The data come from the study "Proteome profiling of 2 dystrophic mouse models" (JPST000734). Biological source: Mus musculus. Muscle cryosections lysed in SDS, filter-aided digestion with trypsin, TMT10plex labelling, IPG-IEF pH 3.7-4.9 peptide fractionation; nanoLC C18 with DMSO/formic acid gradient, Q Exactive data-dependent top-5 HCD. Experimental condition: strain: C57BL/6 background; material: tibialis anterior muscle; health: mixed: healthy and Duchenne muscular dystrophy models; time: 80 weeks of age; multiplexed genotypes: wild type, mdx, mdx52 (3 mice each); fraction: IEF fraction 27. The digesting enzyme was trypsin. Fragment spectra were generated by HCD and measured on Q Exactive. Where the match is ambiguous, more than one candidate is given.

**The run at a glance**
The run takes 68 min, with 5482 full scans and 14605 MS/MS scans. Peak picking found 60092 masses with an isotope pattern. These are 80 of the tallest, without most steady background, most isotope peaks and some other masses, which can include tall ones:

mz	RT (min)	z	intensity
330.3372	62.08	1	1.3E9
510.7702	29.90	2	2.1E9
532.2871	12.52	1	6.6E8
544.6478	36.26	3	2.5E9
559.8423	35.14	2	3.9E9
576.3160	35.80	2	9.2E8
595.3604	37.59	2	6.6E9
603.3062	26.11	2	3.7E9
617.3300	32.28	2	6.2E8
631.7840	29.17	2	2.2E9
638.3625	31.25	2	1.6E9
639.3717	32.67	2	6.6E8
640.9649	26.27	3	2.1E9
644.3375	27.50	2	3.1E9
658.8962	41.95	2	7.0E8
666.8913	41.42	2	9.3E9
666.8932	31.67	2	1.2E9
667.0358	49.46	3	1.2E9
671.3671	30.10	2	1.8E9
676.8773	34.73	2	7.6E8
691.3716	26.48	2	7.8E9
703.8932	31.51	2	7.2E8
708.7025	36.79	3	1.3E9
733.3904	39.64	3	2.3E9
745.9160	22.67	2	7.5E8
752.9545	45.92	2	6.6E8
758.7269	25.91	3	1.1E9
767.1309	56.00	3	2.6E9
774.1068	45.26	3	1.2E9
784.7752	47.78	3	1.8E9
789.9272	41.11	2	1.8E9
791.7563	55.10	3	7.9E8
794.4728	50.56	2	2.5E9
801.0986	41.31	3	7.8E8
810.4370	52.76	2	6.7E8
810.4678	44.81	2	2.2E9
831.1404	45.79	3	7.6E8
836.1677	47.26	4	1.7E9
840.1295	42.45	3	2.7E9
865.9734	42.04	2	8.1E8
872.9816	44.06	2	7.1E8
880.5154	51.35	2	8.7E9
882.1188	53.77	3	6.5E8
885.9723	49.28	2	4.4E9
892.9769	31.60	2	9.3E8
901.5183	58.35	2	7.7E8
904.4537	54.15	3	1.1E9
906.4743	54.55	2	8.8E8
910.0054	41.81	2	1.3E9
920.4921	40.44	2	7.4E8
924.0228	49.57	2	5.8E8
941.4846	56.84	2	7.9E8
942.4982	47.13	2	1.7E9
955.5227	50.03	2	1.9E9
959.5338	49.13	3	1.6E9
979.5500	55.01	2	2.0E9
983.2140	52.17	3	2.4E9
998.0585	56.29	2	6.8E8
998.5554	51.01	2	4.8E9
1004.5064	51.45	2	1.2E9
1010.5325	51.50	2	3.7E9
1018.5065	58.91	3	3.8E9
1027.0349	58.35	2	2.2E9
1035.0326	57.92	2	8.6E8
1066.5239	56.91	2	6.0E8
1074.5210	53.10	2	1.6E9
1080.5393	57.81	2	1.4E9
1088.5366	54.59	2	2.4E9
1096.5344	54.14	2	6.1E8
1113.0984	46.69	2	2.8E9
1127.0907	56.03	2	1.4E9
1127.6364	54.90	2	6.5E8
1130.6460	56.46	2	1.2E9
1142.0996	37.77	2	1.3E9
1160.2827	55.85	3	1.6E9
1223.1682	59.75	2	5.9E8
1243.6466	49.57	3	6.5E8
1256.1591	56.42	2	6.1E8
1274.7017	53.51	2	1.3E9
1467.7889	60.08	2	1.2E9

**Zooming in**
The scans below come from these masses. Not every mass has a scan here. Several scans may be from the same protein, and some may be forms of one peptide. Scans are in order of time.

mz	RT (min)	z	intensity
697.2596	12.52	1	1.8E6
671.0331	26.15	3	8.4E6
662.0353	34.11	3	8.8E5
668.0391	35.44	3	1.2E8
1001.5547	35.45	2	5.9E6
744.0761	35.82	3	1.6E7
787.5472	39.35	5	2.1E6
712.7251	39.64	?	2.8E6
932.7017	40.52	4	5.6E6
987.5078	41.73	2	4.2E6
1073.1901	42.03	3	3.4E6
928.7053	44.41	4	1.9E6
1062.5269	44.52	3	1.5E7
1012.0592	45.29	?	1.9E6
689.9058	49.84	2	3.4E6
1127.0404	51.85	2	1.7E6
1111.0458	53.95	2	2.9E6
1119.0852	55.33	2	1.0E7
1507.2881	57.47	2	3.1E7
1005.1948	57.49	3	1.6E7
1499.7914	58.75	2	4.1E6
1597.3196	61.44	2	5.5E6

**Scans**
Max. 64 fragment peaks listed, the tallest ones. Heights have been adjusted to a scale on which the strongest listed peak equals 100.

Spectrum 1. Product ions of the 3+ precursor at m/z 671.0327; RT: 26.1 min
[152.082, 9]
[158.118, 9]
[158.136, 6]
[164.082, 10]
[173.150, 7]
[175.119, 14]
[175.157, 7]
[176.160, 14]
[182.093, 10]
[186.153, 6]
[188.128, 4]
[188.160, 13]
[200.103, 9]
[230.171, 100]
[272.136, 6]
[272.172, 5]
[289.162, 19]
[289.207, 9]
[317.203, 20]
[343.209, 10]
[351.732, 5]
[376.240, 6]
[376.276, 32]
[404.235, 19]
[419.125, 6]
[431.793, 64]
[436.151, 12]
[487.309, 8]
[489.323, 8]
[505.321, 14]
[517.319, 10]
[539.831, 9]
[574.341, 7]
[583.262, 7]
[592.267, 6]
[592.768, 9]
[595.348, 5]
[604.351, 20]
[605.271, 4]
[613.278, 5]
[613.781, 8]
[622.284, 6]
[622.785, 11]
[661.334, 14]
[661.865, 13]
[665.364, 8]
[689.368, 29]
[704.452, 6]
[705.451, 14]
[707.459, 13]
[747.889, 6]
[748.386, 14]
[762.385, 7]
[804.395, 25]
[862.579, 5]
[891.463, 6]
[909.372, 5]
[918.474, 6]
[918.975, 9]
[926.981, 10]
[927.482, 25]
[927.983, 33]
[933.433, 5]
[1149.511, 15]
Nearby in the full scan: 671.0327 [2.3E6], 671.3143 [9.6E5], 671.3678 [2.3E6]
Possible sequences:
#1 [TMT6plex]-SSLGN[Deamidated]DETDK[TMT6plex]EK[TMT6plex] (prob. 99%)
Peak labels: tag ion (230.171), a(1) (289.207), b(1) (317.203), a(2) (376.240), y(1) (376.276), b(2) (404.235), y(3)++ (431.793), y(2)-H2O (487.309), a(3) (489.323), y(2) (505.321), b(3) (517.319), y(5)++ (539.831), b(4) (574.341), y(6)-H2O++ (595.348), y(6)++ (604.351), y(7)++ (661.865), b(5) (689.368), y(9)++ (747.889), b(6) (804.395), y(3) (862.579), b(7) (933.433), b(9) (1149.511)

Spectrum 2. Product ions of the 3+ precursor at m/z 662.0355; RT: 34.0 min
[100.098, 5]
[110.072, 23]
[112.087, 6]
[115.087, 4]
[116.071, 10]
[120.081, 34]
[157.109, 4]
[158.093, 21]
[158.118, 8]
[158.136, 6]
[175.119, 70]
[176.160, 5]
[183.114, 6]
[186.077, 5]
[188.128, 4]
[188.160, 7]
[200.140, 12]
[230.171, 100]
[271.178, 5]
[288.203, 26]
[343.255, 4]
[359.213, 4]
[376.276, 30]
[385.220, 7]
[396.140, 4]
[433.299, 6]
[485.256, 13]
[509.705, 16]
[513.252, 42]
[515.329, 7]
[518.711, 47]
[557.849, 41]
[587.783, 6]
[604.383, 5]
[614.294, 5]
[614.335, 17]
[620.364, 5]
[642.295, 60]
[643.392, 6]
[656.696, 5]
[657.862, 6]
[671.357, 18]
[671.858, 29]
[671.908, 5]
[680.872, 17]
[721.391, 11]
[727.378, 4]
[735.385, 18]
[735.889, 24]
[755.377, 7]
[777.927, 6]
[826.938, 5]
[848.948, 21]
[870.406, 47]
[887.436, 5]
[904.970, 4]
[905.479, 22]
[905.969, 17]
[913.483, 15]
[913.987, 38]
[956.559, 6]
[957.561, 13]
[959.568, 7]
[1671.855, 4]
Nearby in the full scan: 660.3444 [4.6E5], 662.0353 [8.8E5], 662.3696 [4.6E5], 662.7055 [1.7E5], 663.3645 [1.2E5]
Possible sequences:
#1 [TMT6plex]-D[Dehydrated]GEEIDK[TMT6plex]NQINIR (prob. 75%)
#2 [TMT6plex]-DGE[Dehydrated]EIDK[TMT6plex]NQINIR (prob. 10%)
The site of the modification is ambiguous.
Peak labels for the first candidate: imm. R-NH3 (112.087), y(1)-H2O (157.109), y(1)-NH3 (158.093), y(1) (175.119), tag ion (230.171), y(2)-NH3 (271.178), y(2) (288.203), y(3)-NH3 (385.220), a(3) (485.256), b(3) (513.252), y(4) (515.329), y(7)++ (557.849), b(7)++ (614.335), b(4) (642.295), y(5) (643.392), b(8)++ (671.357), b(8)++ 13C (671.858), y(9)++ (671.908), a(5) (727.378), b(9)++ (735.385), b(9)++ 13C (735.889), b(5) (755.377), b(11)++ (848.948), b(6) (870.406)

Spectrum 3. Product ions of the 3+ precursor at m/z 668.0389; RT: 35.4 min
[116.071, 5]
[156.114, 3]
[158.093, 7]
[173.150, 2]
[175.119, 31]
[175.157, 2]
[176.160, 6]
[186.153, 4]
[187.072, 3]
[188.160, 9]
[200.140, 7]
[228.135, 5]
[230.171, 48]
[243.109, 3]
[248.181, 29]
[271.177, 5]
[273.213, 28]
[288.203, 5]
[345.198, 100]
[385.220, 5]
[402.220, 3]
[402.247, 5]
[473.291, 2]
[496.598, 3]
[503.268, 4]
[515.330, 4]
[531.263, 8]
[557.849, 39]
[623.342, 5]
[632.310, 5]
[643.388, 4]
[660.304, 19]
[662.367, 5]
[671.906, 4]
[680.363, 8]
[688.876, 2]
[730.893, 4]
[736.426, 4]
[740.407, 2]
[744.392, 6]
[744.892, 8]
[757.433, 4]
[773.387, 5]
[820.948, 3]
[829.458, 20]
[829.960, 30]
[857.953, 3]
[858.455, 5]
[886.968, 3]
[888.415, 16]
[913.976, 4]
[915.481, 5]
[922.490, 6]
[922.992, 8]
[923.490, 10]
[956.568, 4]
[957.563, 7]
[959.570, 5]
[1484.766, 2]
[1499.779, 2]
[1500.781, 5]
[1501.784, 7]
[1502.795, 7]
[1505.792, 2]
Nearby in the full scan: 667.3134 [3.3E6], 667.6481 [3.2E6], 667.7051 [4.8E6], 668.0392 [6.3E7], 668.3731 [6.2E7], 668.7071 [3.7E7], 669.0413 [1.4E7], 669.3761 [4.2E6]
Possible sequences:
#1 [TMT6plex]-DGEEIDK[TMT6plex]NQINIR (prob. 99%)
Peak labels: y(1)-NH3 (158.093), y(1) (175.119), internal GE (187.072), internal IN-CO (200.140), internal IN (228.135), tag ion (230.171), internal NQ (243.109), y(2)-NH3 (271.177), y(2) (288.203), b(1) (345.198), y(3)-NH3 (385.220), b(2) (402.220), y(3) (402.247), internal DK[TMT6plex] (473.291), a(3) (503.268), y(4) (515.330), b(3) (531.263), y(7)++ (557.849), b(7)++ (623.342), a(4) (632.310), y(5) (643.388), b(4) (660.304), precursor-NH3+++ (662.367), y(9)++ (671.906), b(8)++ (680.363), y(10)++ (736.426), y(6)-NH3 (740.407), b(9)++ (744.392), b(9)++ 13C (744.892), y(6) (757.433), b(5) (773.387), y(12)-NH3++ (820.948), y(12)++ (829.458), y(12)++ 13C (829.960), b(11)++ (857.953), b(11)++ 13C (858.455), b(6) (888.415)

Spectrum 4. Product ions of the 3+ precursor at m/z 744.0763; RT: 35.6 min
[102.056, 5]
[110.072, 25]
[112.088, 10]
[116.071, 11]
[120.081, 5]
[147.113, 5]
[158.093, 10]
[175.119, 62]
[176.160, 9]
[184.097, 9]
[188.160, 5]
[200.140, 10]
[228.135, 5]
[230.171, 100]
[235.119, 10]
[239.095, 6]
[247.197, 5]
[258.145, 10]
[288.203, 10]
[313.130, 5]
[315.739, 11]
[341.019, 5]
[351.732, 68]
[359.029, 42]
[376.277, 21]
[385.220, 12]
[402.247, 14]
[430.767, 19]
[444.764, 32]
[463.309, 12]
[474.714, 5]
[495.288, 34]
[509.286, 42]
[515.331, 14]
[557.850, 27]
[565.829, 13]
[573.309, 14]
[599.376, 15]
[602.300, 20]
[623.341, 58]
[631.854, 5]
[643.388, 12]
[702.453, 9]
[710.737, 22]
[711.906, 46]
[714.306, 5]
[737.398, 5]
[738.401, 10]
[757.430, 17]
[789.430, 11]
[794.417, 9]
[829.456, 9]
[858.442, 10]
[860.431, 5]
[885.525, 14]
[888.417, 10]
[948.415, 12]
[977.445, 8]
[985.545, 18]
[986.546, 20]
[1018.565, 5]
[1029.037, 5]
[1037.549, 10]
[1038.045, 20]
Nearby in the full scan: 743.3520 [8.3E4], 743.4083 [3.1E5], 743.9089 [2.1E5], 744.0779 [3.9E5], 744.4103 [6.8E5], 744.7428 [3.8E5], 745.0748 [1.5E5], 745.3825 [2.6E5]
Against scan 3, this peptide measures about 228.11 Da heavier. Recurring here: scan 3's y(1), y(2), y(3), y(4), y(5) and y(6). Moved by the same mass, divided by the ion's charge: that scan's b(7)++ to 737.398 (b(8)++ here), b(8)++ to 794.417 (b(9)++ here), b(9)++ to 858.442 (b(10)++ here).
Possible sequences:
#1 [TMT6plex]-K[TMT6plex]DGEEIDK[Succinyl]NQINIR (prob. 90%)
Peak labels: imm. E (102.056), imm. R-NH3 (112.088), y(1)-NH3 (158.093), y(1) (175.119), tag ion (230.171), y(2) (288.203), b(2)++ (351.732), y(3)-NH3 (385.220), y(3) (402.247), b(4)++ (444.764), b(5)++ (509.286), y(4) (515.331), b(6)++ (565.829), b(7)++ (623.341), y(5) (643.388), b(2) (702.453), b(8)++ (737.398), precursor-NH3+++ (738.401), y(6) (757.430), b(9)++ (794.417), b(10)++ (858.442), y(7) (985.545), y(7) 13C (986.546)

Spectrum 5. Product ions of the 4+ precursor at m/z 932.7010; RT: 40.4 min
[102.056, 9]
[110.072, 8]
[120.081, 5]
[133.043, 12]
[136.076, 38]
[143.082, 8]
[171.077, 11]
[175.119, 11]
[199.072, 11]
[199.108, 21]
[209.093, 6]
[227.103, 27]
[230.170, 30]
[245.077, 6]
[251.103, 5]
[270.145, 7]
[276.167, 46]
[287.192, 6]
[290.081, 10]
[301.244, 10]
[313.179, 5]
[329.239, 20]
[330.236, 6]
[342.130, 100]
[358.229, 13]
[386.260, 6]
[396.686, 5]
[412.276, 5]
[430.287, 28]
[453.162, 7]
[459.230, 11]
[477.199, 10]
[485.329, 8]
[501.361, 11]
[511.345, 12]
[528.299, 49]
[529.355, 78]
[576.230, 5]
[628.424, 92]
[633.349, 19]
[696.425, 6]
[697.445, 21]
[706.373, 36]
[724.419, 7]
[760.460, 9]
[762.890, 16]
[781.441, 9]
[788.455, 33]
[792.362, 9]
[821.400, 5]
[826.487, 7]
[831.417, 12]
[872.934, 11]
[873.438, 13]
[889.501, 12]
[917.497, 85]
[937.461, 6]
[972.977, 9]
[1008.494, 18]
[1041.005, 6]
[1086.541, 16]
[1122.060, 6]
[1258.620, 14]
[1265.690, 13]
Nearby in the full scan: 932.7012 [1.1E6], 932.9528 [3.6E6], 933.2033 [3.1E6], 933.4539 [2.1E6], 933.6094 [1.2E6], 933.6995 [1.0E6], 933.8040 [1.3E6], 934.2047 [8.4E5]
Possible sequences:
#1 [TMT6plex]-VTVVC[Carbamidomethyl]EPEDYAGVAAEM[Oxidation]HGSDSK[TMT6plex]DTSLETR (prob. 90%)
Peak labels: imm. E (102.056), imm. H (110.072), imm. C(cam) (133.043), imm. Y (136.076), internal AA (143.082), y(1) (175.119), internal EP-CO (199.108), internal EP-H2O (209.093), internal EP (227.103), tag ion (230.170), internal ED (245.077), y(2) (276.167), internal C[Carbamidomethyl]E (290.081), a(1) (301.244), b(1) (329.239), internal PED (342.130), b(2)-H2O (412.276), b(2) (430.287), a(3) (501.361), b(3)-H2O (511.345), b(3) (529.355), internal PEDYA (576.230), b(4) (628.424), y(9)++ (633.349), y(6) (706.373), a(5) (760.460), y(12)++ (762.890), b(5) (788.455), y(7) (821.400), y(13)++ (831.417), a(6) (889.501), b(6) (917.497), b(9) (1258.620), y(9) (1265.690)

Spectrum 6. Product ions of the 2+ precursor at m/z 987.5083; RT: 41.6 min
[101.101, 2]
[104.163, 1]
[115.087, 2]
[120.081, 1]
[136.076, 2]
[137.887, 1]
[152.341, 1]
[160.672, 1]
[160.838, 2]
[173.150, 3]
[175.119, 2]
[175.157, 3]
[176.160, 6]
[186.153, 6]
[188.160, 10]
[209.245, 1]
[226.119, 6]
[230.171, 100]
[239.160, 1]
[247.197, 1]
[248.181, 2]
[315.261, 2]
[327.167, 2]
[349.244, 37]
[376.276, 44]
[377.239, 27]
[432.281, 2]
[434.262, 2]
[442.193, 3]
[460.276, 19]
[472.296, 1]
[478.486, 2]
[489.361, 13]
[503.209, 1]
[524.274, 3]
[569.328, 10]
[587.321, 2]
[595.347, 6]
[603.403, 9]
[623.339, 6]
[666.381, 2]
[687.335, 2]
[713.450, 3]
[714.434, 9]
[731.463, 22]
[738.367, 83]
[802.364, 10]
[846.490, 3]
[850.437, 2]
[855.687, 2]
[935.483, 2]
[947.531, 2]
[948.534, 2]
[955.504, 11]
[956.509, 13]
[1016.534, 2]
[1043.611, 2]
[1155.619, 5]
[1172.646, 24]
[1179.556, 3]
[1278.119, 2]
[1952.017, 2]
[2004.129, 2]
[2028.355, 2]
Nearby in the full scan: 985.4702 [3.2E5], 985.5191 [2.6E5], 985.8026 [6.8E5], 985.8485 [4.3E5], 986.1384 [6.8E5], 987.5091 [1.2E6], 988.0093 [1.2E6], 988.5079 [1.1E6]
Possible sequences:
#1 [TMT6plex]-FM[Oxidation]YDPQTDQNIK[TMT6plex] (prob. 99%)
Peak labels: imm. F (120.081), imm. Y (136.076), tag ion (230.171), internal PQT (327.167), a(1) (349.244), y(1) (376.276), b(1) (377.239), internal DPQT (442.193), b(2)-CH4SO (460.276), y(2) (489.361), b(2) (524.274), y(3) (603.403), b(3)-CH4SO (623.339), b(3) (687.335), y(4)-H2O (713.450), y(4)-NH3 (714.434), y(4) (731.463), b(4)-CH4SO (738.367), b(4) (802.364), y(5) (846.490), y(6) (947.531), precursor-CH4SO++ (955.504), y(8)-NH3 (1155.619), y(8) (1172.646), b(8)-CH4SO (1179.556)

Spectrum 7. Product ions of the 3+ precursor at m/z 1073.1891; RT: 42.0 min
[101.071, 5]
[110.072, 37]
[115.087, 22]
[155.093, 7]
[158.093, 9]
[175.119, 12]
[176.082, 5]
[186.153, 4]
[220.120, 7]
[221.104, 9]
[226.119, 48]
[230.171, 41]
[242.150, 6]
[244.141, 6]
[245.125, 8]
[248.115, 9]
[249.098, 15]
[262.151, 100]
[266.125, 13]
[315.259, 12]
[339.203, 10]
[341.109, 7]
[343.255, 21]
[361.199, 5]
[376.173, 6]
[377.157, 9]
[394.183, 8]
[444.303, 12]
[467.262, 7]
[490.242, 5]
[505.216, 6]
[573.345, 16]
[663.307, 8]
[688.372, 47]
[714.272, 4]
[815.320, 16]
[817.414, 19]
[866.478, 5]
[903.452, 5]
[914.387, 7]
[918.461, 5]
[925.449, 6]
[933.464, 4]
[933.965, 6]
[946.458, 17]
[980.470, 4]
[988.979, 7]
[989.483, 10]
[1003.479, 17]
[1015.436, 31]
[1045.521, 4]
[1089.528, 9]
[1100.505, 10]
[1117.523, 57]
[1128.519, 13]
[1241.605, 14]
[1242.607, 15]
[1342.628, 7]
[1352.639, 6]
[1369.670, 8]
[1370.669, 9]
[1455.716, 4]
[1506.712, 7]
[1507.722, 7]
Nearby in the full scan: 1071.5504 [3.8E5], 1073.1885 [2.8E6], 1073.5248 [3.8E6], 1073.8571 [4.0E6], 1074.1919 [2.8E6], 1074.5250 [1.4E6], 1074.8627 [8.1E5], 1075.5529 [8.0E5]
Possible sequences:
#1 [TMT6plex]-LTEDEEGNPQLQQHQLITVTM[Dioxidation]SSDSR (prob. 80%)
#2 none of these (prob. 20%)
Peak labels: imm. Q (101.071), imm. H (110.072), y(1)-NH3 (158.093), y(1) (175.119), internal PQ (226.119), tag ion (230.171), internal QL (242.150), y(2)-H2O (244.141), y(2)-NH3 (245.125), y(2) (262.151), internal QH (266.125), a(1) (315.259), internal PQL (339.203), b(1) (343.255), internal QQH (394.183), b(2) (444.303), internal PQLQ (467.262), b(3) (573.345), b(4) (688.372), y(6) (714.272), y(7) (815.320), b(5) (817.414), y(8) (914.387), a(6) (918.461), b(6) (946.458), b(15)-NH3++ (980.470), b(15)++ (988.979), b(15)++ 13C (989.483), b(7) (1003.479), y(9) (1015.436), b(16)++ (1045.521), a(8) (1089.528), b(8)-NH3 (1100.505), b(8) (1117.523), y(10) (1128.519), y(11) (1241.605), y(11) 13C (1242.607), b(10) (1342.628), y(12)-NH3 (1352.639), y(12) (1369.670), y(12) 13C (1370.669), b(11) (1455.716), y(13) (1506.712), y(13) 13C (1507.722)

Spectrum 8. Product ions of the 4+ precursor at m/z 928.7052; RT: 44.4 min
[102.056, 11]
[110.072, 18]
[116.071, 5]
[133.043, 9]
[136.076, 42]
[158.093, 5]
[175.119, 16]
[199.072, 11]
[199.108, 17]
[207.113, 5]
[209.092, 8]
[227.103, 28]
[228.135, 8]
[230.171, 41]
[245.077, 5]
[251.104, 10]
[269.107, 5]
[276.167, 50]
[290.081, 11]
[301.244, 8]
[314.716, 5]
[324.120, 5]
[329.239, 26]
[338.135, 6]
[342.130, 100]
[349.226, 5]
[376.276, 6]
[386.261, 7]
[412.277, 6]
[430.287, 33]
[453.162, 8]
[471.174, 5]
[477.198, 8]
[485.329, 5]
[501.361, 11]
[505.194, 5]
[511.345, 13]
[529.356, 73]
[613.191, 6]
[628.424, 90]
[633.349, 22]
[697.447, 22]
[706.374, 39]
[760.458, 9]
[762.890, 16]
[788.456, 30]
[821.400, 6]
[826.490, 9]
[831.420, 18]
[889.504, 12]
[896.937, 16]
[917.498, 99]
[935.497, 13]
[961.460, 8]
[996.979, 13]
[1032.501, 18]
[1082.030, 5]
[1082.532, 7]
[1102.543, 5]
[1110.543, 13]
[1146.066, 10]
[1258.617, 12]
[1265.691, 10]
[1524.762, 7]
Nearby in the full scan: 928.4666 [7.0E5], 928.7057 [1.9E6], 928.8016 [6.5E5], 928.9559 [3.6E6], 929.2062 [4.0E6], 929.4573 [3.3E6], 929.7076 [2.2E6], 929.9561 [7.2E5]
Compared with scan 5, the neutral mass is about 15.98 Da lighter. The peaks in common include scan 5's y(1), y(2), y(6), y(7), y(9), y(9)++, y(12)++ and y(13)++.
Possible sequences:
#1 [TMT6plex]-VTVVC[Carbamidomethyl]EPEDYAGVAAEMHGSDSK[TMT6plex]DTSLETR (prob. 99%)
Peak labels: imm. E (102.056), imm. H (110.072), imm. C(cam) (133.043), imm. Y (136.076), y(1)-NH3 (158.093), y(1) (175.119), internal EP-CO (199.108), internal EP-H2O (209.092), internal EP (227.103), internal AGV (228.135), tag ion (230.171), internal ED (245.077), internal MH (269.107), y(2) (276.167), internal C[Carbamidomethyl]E (290.081), a(1) (301.244), internal PED-H2O (324.120), b(1) (329.239), internal PED (342.130), b(2)-H2O (412.277), b(2) (430.287), internal EPED (471.174), a(3) (501.361), internal PEDY (505.194), b(3)-H2O (511.345), b(3) (529.356), b(4) (628.424), y(9)++ (633.349), y(6) (706.374), a(5) (760.458), y(12)++ (762.890), b(5) (788.456), y(7) (821.400), y(13)++ (831.420), a(6) (889.504), y(14)++ (896.937), b(6) (917.498), y(15)++ (961.460), y(16)++ (996.979), y(17)++ (1032.501), y(18)++ (1082.030), y(18)++ 13C (1082.532), y(19)++ (1110.543), y(20)++ (1146.066), b(9) (1258.617), y(9) (1265.691), y(12) (1524.762)

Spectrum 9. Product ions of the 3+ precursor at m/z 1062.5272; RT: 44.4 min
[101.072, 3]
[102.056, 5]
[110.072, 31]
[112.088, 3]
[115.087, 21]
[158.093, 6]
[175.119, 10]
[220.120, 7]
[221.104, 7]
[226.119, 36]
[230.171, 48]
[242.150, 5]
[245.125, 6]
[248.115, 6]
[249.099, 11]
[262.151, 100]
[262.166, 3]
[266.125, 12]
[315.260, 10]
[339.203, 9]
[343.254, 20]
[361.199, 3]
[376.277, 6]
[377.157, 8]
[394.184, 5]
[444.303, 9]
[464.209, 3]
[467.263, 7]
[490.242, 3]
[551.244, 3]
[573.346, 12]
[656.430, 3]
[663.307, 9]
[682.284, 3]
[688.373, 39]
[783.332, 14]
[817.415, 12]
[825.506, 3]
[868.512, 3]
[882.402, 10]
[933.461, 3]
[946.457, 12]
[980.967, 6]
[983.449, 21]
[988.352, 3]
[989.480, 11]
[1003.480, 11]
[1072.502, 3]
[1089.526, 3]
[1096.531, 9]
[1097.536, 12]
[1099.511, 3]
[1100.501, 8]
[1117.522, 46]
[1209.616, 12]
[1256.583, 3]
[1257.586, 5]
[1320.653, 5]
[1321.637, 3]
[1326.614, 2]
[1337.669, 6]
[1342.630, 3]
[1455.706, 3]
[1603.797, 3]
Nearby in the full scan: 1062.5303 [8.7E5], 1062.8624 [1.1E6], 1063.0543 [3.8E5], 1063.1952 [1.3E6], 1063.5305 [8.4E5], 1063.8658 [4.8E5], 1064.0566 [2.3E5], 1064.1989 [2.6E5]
Possible sequences:
#1 [TMT6plex]-LTEDEEGNPQLQQHQLITVTMSSDSR (prob. 99%)
Peak labels: imm. Q (101.072), imm. E (102.056), imm. H (110.072), imm. R-NH3 (112.088), y(1)-NH3 (158.093), y(1) (175.119), internal PQ (226.119), tag ion (230.171), internal QL (242.150), y(2)-NH3 (245.125), y(2) (262.151), internal QH (266.125), a(1) (315.260), internal PQL (339.203), b(1) (343.254), internal QQH (394.184), b(2) (444.303), y(4) (464.209), internal PQLQ (467.263), y(5) (551.244), b(3) (573.346), y(6) (682.284), b(4) (688.373), y(7) (783.332), b(5) (817.415), y(8) (882.402), b(6) (946.457), y(9) (983.449), b(7) (1003.480), a(8) (1089.526), y(10) (1096.531), y(10) 13C (1097.536), b(8)-H2O (1099.511), b(8)-NH3 (1100.501), b(8) (1117.522), y(11) (1209.616), y(12)-NH3 (1320.653), y(12) (1337.669), b(10) (1342.630), b(11) (1455.706)

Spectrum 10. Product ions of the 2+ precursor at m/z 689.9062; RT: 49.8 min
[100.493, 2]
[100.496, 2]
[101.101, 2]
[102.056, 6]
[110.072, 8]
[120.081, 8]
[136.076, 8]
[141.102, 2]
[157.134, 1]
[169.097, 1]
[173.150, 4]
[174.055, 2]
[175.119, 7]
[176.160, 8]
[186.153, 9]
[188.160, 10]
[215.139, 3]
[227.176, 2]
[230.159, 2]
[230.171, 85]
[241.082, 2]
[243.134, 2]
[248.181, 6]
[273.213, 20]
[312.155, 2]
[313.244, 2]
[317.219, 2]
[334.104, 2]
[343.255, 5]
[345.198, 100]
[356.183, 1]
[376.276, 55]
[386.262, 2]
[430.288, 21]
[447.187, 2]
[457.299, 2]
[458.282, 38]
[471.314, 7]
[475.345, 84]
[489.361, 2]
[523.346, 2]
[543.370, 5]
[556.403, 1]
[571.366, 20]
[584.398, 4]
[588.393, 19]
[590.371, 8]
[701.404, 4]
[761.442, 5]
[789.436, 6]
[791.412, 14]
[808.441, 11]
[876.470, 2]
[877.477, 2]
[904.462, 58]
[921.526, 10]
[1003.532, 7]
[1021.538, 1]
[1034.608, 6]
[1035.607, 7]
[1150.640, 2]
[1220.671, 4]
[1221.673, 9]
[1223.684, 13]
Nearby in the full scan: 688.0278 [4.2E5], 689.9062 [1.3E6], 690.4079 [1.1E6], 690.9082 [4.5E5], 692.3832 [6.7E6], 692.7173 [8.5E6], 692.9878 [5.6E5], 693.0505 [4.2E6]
Possible sequences:
#1 [TMT6plex]-DILW[Dioxidation]DVK[TMT6plex] (prob. 90%)
Peak labels: internal IL (227.176), tag ion (230.171), internal W[Dioxidation]D (334.104), b(1) (345.198), y(1) (376.276), a(2) (430.288), internal LW[Dioxidation]D (447.187), b(2) (458.282), y(2) (475.345), a(3) (543.370), b(3) (571.366), y(3) (590.371), a(4) (761.442), b(4) (789.436), y(4)-NH3 (791.412), y(4) (808.441), a(5) (876.470), a(5) 13C (877.477), b(5) (904.462), y(5) (921.526), b(6) (1003.532), y(6) (1034.608), y(6) 13C (1035.607)

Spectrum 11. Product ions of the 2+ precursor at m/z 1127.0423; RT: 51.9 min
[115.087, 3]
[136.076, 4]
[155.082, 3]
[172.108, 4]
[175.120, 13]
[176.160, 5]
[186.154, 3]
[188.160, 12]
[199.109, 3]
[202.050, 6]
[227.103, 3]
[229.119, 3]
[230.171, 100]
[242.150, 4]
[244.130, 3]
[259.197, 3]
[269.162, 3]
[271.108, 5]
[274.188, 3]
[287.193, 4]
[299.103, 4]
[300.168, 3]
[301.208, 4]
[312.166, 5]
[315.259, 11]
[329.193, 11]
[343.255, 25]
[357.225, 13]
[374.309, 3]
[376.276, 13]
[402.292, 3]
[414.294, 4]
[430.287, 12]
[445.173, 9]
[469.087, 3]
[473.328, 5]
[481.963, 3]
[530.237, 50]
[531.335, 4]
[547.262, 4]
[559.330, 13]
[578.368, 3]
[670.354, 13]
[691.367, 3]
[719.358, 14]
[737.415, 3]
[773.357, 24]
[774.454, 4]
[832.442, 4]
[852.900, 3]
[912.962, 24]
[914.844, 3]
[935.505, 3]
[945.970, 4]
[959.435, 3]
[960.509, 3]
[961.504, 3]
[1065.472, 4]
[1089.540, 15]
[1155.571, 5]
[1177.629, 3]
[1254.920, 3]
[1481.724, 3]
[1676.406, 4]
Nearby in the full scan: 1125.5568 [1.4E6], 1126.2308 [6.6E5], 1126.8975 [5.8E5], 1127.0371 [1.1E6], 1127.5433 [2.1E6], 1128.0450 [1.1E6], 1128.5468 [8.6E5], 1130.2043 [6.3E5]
Possible sequences:
#1 [TMT6plex]-LSEC[Carbamidomethyl]LQEVYEPEW[Dioxidation]PGR (prob. 90%)
Peak labels: imm. Y (136.076), internal PG (155.082), y(1) (175.120), internal EP-CO (199.109), internal EP (227.103), internal EV (229.119), tag ion (230.171), internal LQ (242.150), y(3)-NH3 (312.166), a(1) (315.259), y(3) (329.193), b(1) (343.255), a(2) (402.292), b(2) (430.287), internal PEW[Dioxidation] (445.173), y(4)-NH3 (530.237), a(3) (531.335), y(4) (547.262), b(3) (559.330), a(4) (691.367), b(4) (719.358), y(6) (773.357), b(5) (832.442), b(6) (960.509), b(6) 13C (961.504), y(8) (1065.472), b(7) (1089.540)

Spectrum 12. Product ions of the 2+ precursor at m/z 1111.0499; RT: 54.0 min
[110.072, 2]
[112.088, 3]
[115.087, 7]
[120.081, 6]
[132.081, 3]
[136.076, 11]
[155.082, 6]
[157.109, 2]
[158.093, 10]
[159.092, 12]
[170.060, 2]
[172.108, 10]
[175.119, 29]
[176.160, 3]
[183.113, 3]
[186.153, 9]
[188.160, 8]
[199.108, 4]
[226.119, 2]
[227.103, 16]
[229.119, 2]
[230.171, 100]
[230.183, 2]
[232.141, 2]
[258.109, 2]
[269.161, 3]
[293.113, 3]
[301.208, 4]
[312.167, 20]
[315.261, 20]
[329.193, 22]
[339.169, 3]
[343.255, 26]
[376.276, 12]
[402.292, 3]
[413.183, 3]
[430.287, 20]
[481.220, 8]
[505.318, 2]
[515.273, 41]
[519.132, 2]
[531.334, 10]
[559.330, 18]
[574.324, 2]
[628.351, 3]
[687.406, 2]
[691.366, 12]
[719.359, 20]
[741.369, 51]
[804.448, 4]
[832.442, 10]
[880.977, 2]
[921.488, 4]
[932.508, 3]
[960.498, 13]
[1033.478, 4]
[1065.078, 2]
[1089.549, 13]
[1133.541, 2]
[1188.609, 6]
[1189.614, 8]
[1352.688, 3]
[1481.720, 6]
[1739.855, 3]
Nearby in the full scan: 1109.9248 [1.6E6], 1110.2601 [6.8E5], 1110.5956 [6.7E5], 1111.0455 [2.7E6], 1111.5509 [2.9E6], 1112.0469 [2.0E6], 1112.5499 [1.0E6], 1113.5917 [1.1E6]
Relative to scan 11, this peptide measures about 31.98 Da lighter. Recurring here: that scan's b(2), b(3), b(4), b(5), b(6), b(7), y(1) and y(3). Shifted by that mass: scan 11's y(4) to 515.273, y(6) to 741.369, y(8) to 1033.478.
Possible sequences:
#1 [TMT6plex]-LSEC[Carbamidomethyl]LQEVYEPEWPGR (prob. 99%)
Peak labels: imm. R-NH3 (112.088), imm. Y (136.076), internal PG (155.082), y(1)-H2O (157.109), y(1)-NH3 (158.093), imm. W (159.092), y(1) (175.119), internal EP-CO (199.108), internal EP (227.103), internal EV (229.119), tag ion (230.171), y(2) (232.141), internal QE (258.109), internal YE (293.113), y(3)-NH3 (312.167), a(1) (315.261), y(3) (329.193), b(1) (343.255), a(2) (402.292), internal PEW (413.183), b(2) (430.287), y(4) (515.273), a(3) (531.334), b(3) (559.330), a(4) (691.366), b(4) (719.359), y(6) (741.369), a(5) (804.448), b(5) (832.442), a(6) (932.508), b(6) (960.498), y(8) (1033.478), b(7) (1089.549), b(8) (1188.609), b(8) 13C (1189.614)

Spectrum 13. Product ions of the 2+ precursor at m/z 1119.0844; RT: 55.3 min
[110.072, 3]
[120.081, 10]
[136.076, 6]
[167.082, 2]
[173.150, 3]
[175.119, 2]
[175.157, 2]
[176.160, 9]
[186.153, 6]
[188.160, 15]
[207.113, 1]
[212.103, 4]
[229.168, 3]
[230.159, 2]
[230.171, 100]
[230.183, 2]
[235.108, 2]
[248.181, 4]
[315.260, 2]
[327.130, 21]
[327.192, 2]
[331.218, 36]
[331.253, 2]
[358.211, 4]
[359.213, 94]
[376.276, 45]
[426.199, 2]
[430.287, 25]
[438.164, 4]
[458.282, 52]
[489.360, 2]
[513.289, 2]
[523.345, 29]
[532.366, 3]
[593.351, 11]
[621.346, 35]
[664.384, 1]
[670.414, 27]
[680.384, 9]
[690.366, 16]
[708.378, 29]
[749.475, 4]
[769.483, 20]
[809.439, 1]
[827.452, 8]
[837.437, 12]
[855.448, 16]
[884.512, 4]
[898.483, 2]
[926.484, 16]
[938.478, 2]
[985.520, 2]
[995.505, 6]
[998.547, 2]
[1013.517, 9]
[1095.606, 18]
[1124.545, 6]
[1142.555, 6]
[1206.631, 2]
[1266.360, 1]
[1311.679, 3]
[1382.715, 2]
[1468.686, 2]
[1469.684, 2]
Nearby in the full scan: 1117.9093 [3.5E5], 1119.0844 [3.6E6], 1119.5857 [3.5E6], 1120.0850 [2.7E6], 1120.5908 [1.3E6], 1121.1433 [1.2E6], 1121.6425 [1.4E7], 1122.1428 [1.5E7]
Possible sequences:
#1 [TMT6plex]-EVYSFASEPNDVFFK[TMT6plex] (prob. 99%)
Peak labels: imm. F (120.081), imm. Y (136.076), internal SF-CO (207.113), internal PN (212.103), tag ion (230.171), internal SF (235.108), internal PND (327.130), a(1) (331.218), b(1) (359.213), y(1) (376.276), internal PNDV (426.199), a(2) (430.287), b(2) (458.282), y(2) (523.345), a(3) (593.351), b(3) (621.346), y(3) (670.414), a(4) (680.384), b(4)-H2O (690.366), b(4) (708.378), y(4) (769.483), a(5) (827.452), b(5)-H2O (837.437), b(5) (855.448), y(5) (884.512), a(6) (898.483), b(6) (926.484), a(7) (985.520), b(7)-H2O (995.505), y(6) (998.547), b(7) (1013.517), y(7) (1095.606), b(8)-H2O (1124.545), b(8) (1142.555), y(8)-H2O (1206.631), y(9) (1311.679), y(10) (1382.715), b(11) (1468.686), b(11) 13C (1469.684)

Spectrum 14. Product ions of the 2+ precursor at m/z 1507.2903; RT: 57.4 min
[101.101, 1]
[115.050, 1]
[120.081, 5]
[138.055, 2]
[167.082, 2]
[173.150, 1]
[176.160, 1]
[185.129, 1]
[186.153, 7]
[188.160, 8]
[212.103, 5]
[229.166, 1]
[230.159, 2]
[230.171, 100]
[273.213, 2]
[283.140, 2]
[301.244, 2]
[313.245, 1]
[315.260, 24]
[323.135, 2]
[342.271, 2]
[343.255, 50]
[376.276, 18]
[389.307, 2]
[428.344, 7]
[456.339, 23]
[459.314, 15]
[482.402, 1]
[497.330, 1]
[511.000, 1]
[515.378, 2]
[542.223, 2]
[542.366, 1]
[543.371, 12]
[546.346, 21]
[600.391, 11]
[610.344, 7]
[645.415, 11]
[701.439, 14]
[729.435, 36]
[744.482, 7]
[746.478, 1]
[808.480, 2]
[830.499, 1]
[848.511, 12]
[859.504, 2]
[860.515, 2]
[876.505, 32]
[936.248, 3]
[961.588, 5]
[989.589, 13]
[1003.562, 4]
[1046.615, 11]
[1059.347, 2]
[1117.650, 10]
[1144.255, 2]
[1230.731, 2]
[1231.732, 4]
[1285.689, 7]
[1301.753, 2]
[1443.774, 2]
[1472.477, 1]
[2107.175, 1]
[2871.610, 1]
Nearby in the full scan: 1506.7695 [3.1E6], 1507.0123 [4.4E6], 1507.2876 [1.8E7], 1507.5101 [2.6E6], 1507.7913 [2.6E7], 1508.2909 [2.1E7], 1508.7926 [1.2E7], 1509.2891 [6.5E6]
Possible sequences:
#1 [TMT6plex]-LISGEFIGALAM[Oxidation]SEPNAGSDVVSM[Oxidation]K[TMT6plex] (prob. 99%)
Peak labels: imm. F (120.081), internal AL (185.129), internal PN (212.103), tag ion (230.171), internal PNA (283.140), a(1) (315.260), b(1) (343.255), y(1) (376.276), a(2) (428.344), b(2) (456.339), y(2)-CH4SO (459.314), a(3) (515.378), internal PNAGSD (542.223), b(3) (543.371), y(3)-CH4SO (546.346), b(4) (600.391), y(3) (610.344), y(4)-CH4SO (645.415), a(5) (701.439), b(5) (729.435), y(5)-CH4SO (744.482), y(5) (808.480), a(6) (848.511), y(6)-CH4SO (859.504), y(6)-CH4SO 13C (860.515), b(6) (876.505), a(7) (961.588), b(7) (989.589), y(8)-CH4SO (1003.562), b(8) (1046.615), b(9) (1117.650), b(10) (1230.731), y(11)-CH4SO (1285.689)

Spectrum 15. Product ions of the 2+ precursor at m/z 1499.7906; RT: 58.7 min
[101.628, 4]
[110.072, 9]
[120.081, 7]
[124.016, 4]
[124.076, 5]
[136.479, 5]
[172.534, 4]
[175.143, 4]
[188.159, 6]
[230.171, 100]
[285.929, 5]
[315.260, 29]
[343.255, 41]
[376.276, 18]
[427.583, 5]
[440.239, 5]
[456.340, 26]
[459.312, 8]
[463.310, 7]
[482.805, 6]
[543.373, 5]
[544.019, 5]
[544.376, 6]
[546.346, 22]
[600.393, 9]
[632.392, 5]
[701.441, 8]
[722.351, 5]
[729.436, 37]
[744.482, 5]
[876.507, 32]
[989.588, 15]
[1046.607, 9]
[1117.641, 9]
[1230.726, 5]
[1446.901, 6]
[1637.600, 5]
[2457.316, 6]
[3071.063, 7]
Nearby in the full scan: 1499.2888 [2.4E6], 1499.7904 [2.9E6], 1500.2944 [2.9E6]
Possible sequences:
#1 [TMT6plex]-LISGEFIGALAM[Oxidation]SEPNAGSDVVSMK[TMT6plex] selected as M+1 (prob. 45%)
#2 [TMT6plex]-LISGEFIGALAMSEPNAGSDVVSM[Oxidation]K[TMT6plex] selected as M+1 (prob. 40%)
#3 none of these (prob. 15%)
The site of the modification is ambiguous.
Peak labels for the first candidate: imm. F (120.081), tag ion (230.171), a(1) (315.260), b(1) (343.255), y(1) (376.276), b(2) (456.340), b(3) (543.373), b(3) 13C (544.376), b(4) (600.393), a(5) (701.441), b(5) (729.436), b(6) (876.507), b(7) (989.588), b(8) (1046.607), b(9) (1117.641), b(10) (1230.726)

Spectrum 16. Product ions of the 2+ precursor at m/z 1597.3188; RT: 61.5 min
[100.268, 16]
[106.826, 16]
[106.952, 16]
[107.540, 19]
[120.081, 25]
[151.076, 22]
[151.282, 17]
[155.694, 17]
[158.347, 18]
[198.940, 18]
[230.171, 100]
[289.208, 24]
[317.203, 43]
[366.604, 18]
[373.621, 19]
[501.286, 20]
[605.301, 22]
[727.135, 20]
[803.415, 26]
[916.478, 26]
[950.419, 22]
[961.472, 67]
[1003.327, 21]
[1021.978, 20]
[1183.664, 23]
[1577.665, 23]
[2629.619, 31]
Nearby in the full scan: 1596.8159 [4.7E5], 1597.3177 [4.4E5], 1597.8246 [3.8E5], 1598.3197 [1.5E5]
Possible sequences:
#1 [TMT6plex]-SPSQSSLPAVVVETFSATVN[Deamidated]GAVEGSAGTGR selected as M+1 (prob. 60%)
#2 none of these (prob. 40%)
Peak labels: imm. F (120.081), tag ion (230.171), a(1) (289.208), b(1) (317.203), b(3) (501.286), y(7) (605.301), b(6) (803.415), b(7) (916.478), y(11) (961.472), b(10) (1183.664)

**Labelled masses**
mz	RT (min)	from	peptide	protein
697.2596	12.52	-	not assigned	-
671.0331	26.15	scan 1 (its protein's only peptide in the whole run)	[TMT6plex]-SSLGN[Deamidated]DETDK[TMT6plex]EK[TMT6plex]	Cobl (rests on one peptide)
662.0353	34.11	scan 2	[TMT6plex]-D[Dehydrated]GEEIDK[TMT6plex]NQINIR (site uncertain)	Mybpc1
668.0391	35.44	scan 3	[TMT6plex]-DGEEIDK[TMT6plex]NQINIR	Mybpc1
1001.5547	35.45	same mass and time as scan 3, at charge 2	[TMT6plex]-DGEEIDK[TMT6plex]NQINIR	Mybpc1
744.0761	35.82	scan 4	[TMT6plex]-K[TMT6plex]DGEEIDK[Succinyl]NQINIR	Mybpc1
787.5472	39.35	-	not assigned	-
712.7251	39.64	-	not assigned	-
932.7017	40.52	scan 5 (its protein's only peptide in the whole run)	[TMT6plex]-VTVVC[Carbamidomethyl]EPEDYAGVAAEM[Oxidation]HGSDSK[TMT6plex]DTSLETR	Atic (rests on one peptide)
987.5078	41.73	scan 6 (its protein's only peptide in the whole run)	[TMT6plex]-FM[Oxidation]YDPQTDQNIK[TMT6plex]	Usp7 (rests on one peptide)
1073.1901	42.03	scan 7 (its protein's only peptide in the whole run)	[TMT6plex]-LTEDEEGNPQLQQHQLITVTM[Dioxidation]SSDSR (uncertain)	Pdhx, if the peptide is right (rests on one peptide)
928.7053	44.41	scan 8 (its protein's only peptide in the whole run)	[TMT6plex]-VTVVC[Carbamidomethyl]EPEDYAGVAAEMHGSDSK[TMT6plex]DTSLETR	Atic (rests on one peptide)
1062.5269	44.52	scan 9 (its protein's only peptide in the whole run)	[TMT6plex]-LTEDEEGNPQLQQHQLITVTMSSDSR	Pdhx (rests on one peptide)
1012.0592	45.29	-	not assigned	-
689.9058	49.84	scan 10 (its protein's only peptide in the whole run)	[TMT6plex]-DILW[Dioxidation]DVK[TMT6plex]	Lars2 (rests on one peptide)
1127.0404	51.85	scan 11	[TMT6plex]-LSEC[Carbamidomethyl]LQEVYEPEW[Dioxidation]PGR	Bin1
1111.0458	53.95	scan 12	[TMT6plex]-LSEC[Carbamidomethyl]LQEVYEPEWPGR	Bin1
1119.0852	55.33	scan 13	[TMT6plex]-EVYSFASEPNDVFFK[TMT6plex]	Col6a3
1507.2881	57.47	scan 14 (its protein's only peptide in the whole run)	[TMT6plex]-LISGEFIGALAM[Oxidation]SEPNAGSDVVSM[Oxidation]K[TMT6plex]	Ivd (rests on one peptide)
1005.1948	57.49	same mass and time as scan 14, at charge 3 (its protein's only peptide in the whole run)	[TMT6plex]-LISGEFIGALAM[Oxidation]SEPNAGSDVVSM[Oxidation]K[TMT6plex]	Ivd (rests on one peptide)
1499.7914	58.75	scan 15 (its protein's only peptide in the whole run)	[TMT6plex]-LISGEFIGALAM[Oxidation]SEPNAGSDVVSMK[TMT6plex] selected as M+1 (site uncertain)	Ivd (rests on one peptide)
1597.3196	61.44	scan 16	[TMT6plex]-SPSQSSLPAVVVETFSATVN[Deamidated]GAVEGSAGTGR selected as M+1 (uncertain)	a variant or close relative of Bin1, if the peptide is right

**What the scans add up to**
- Scans 2, 3 and 4: 2 peptides of Myosin-binding protein C, slow-type (Mybpc1, Q6P6L5). These scans cover residues 858-871 of its 1124 residues.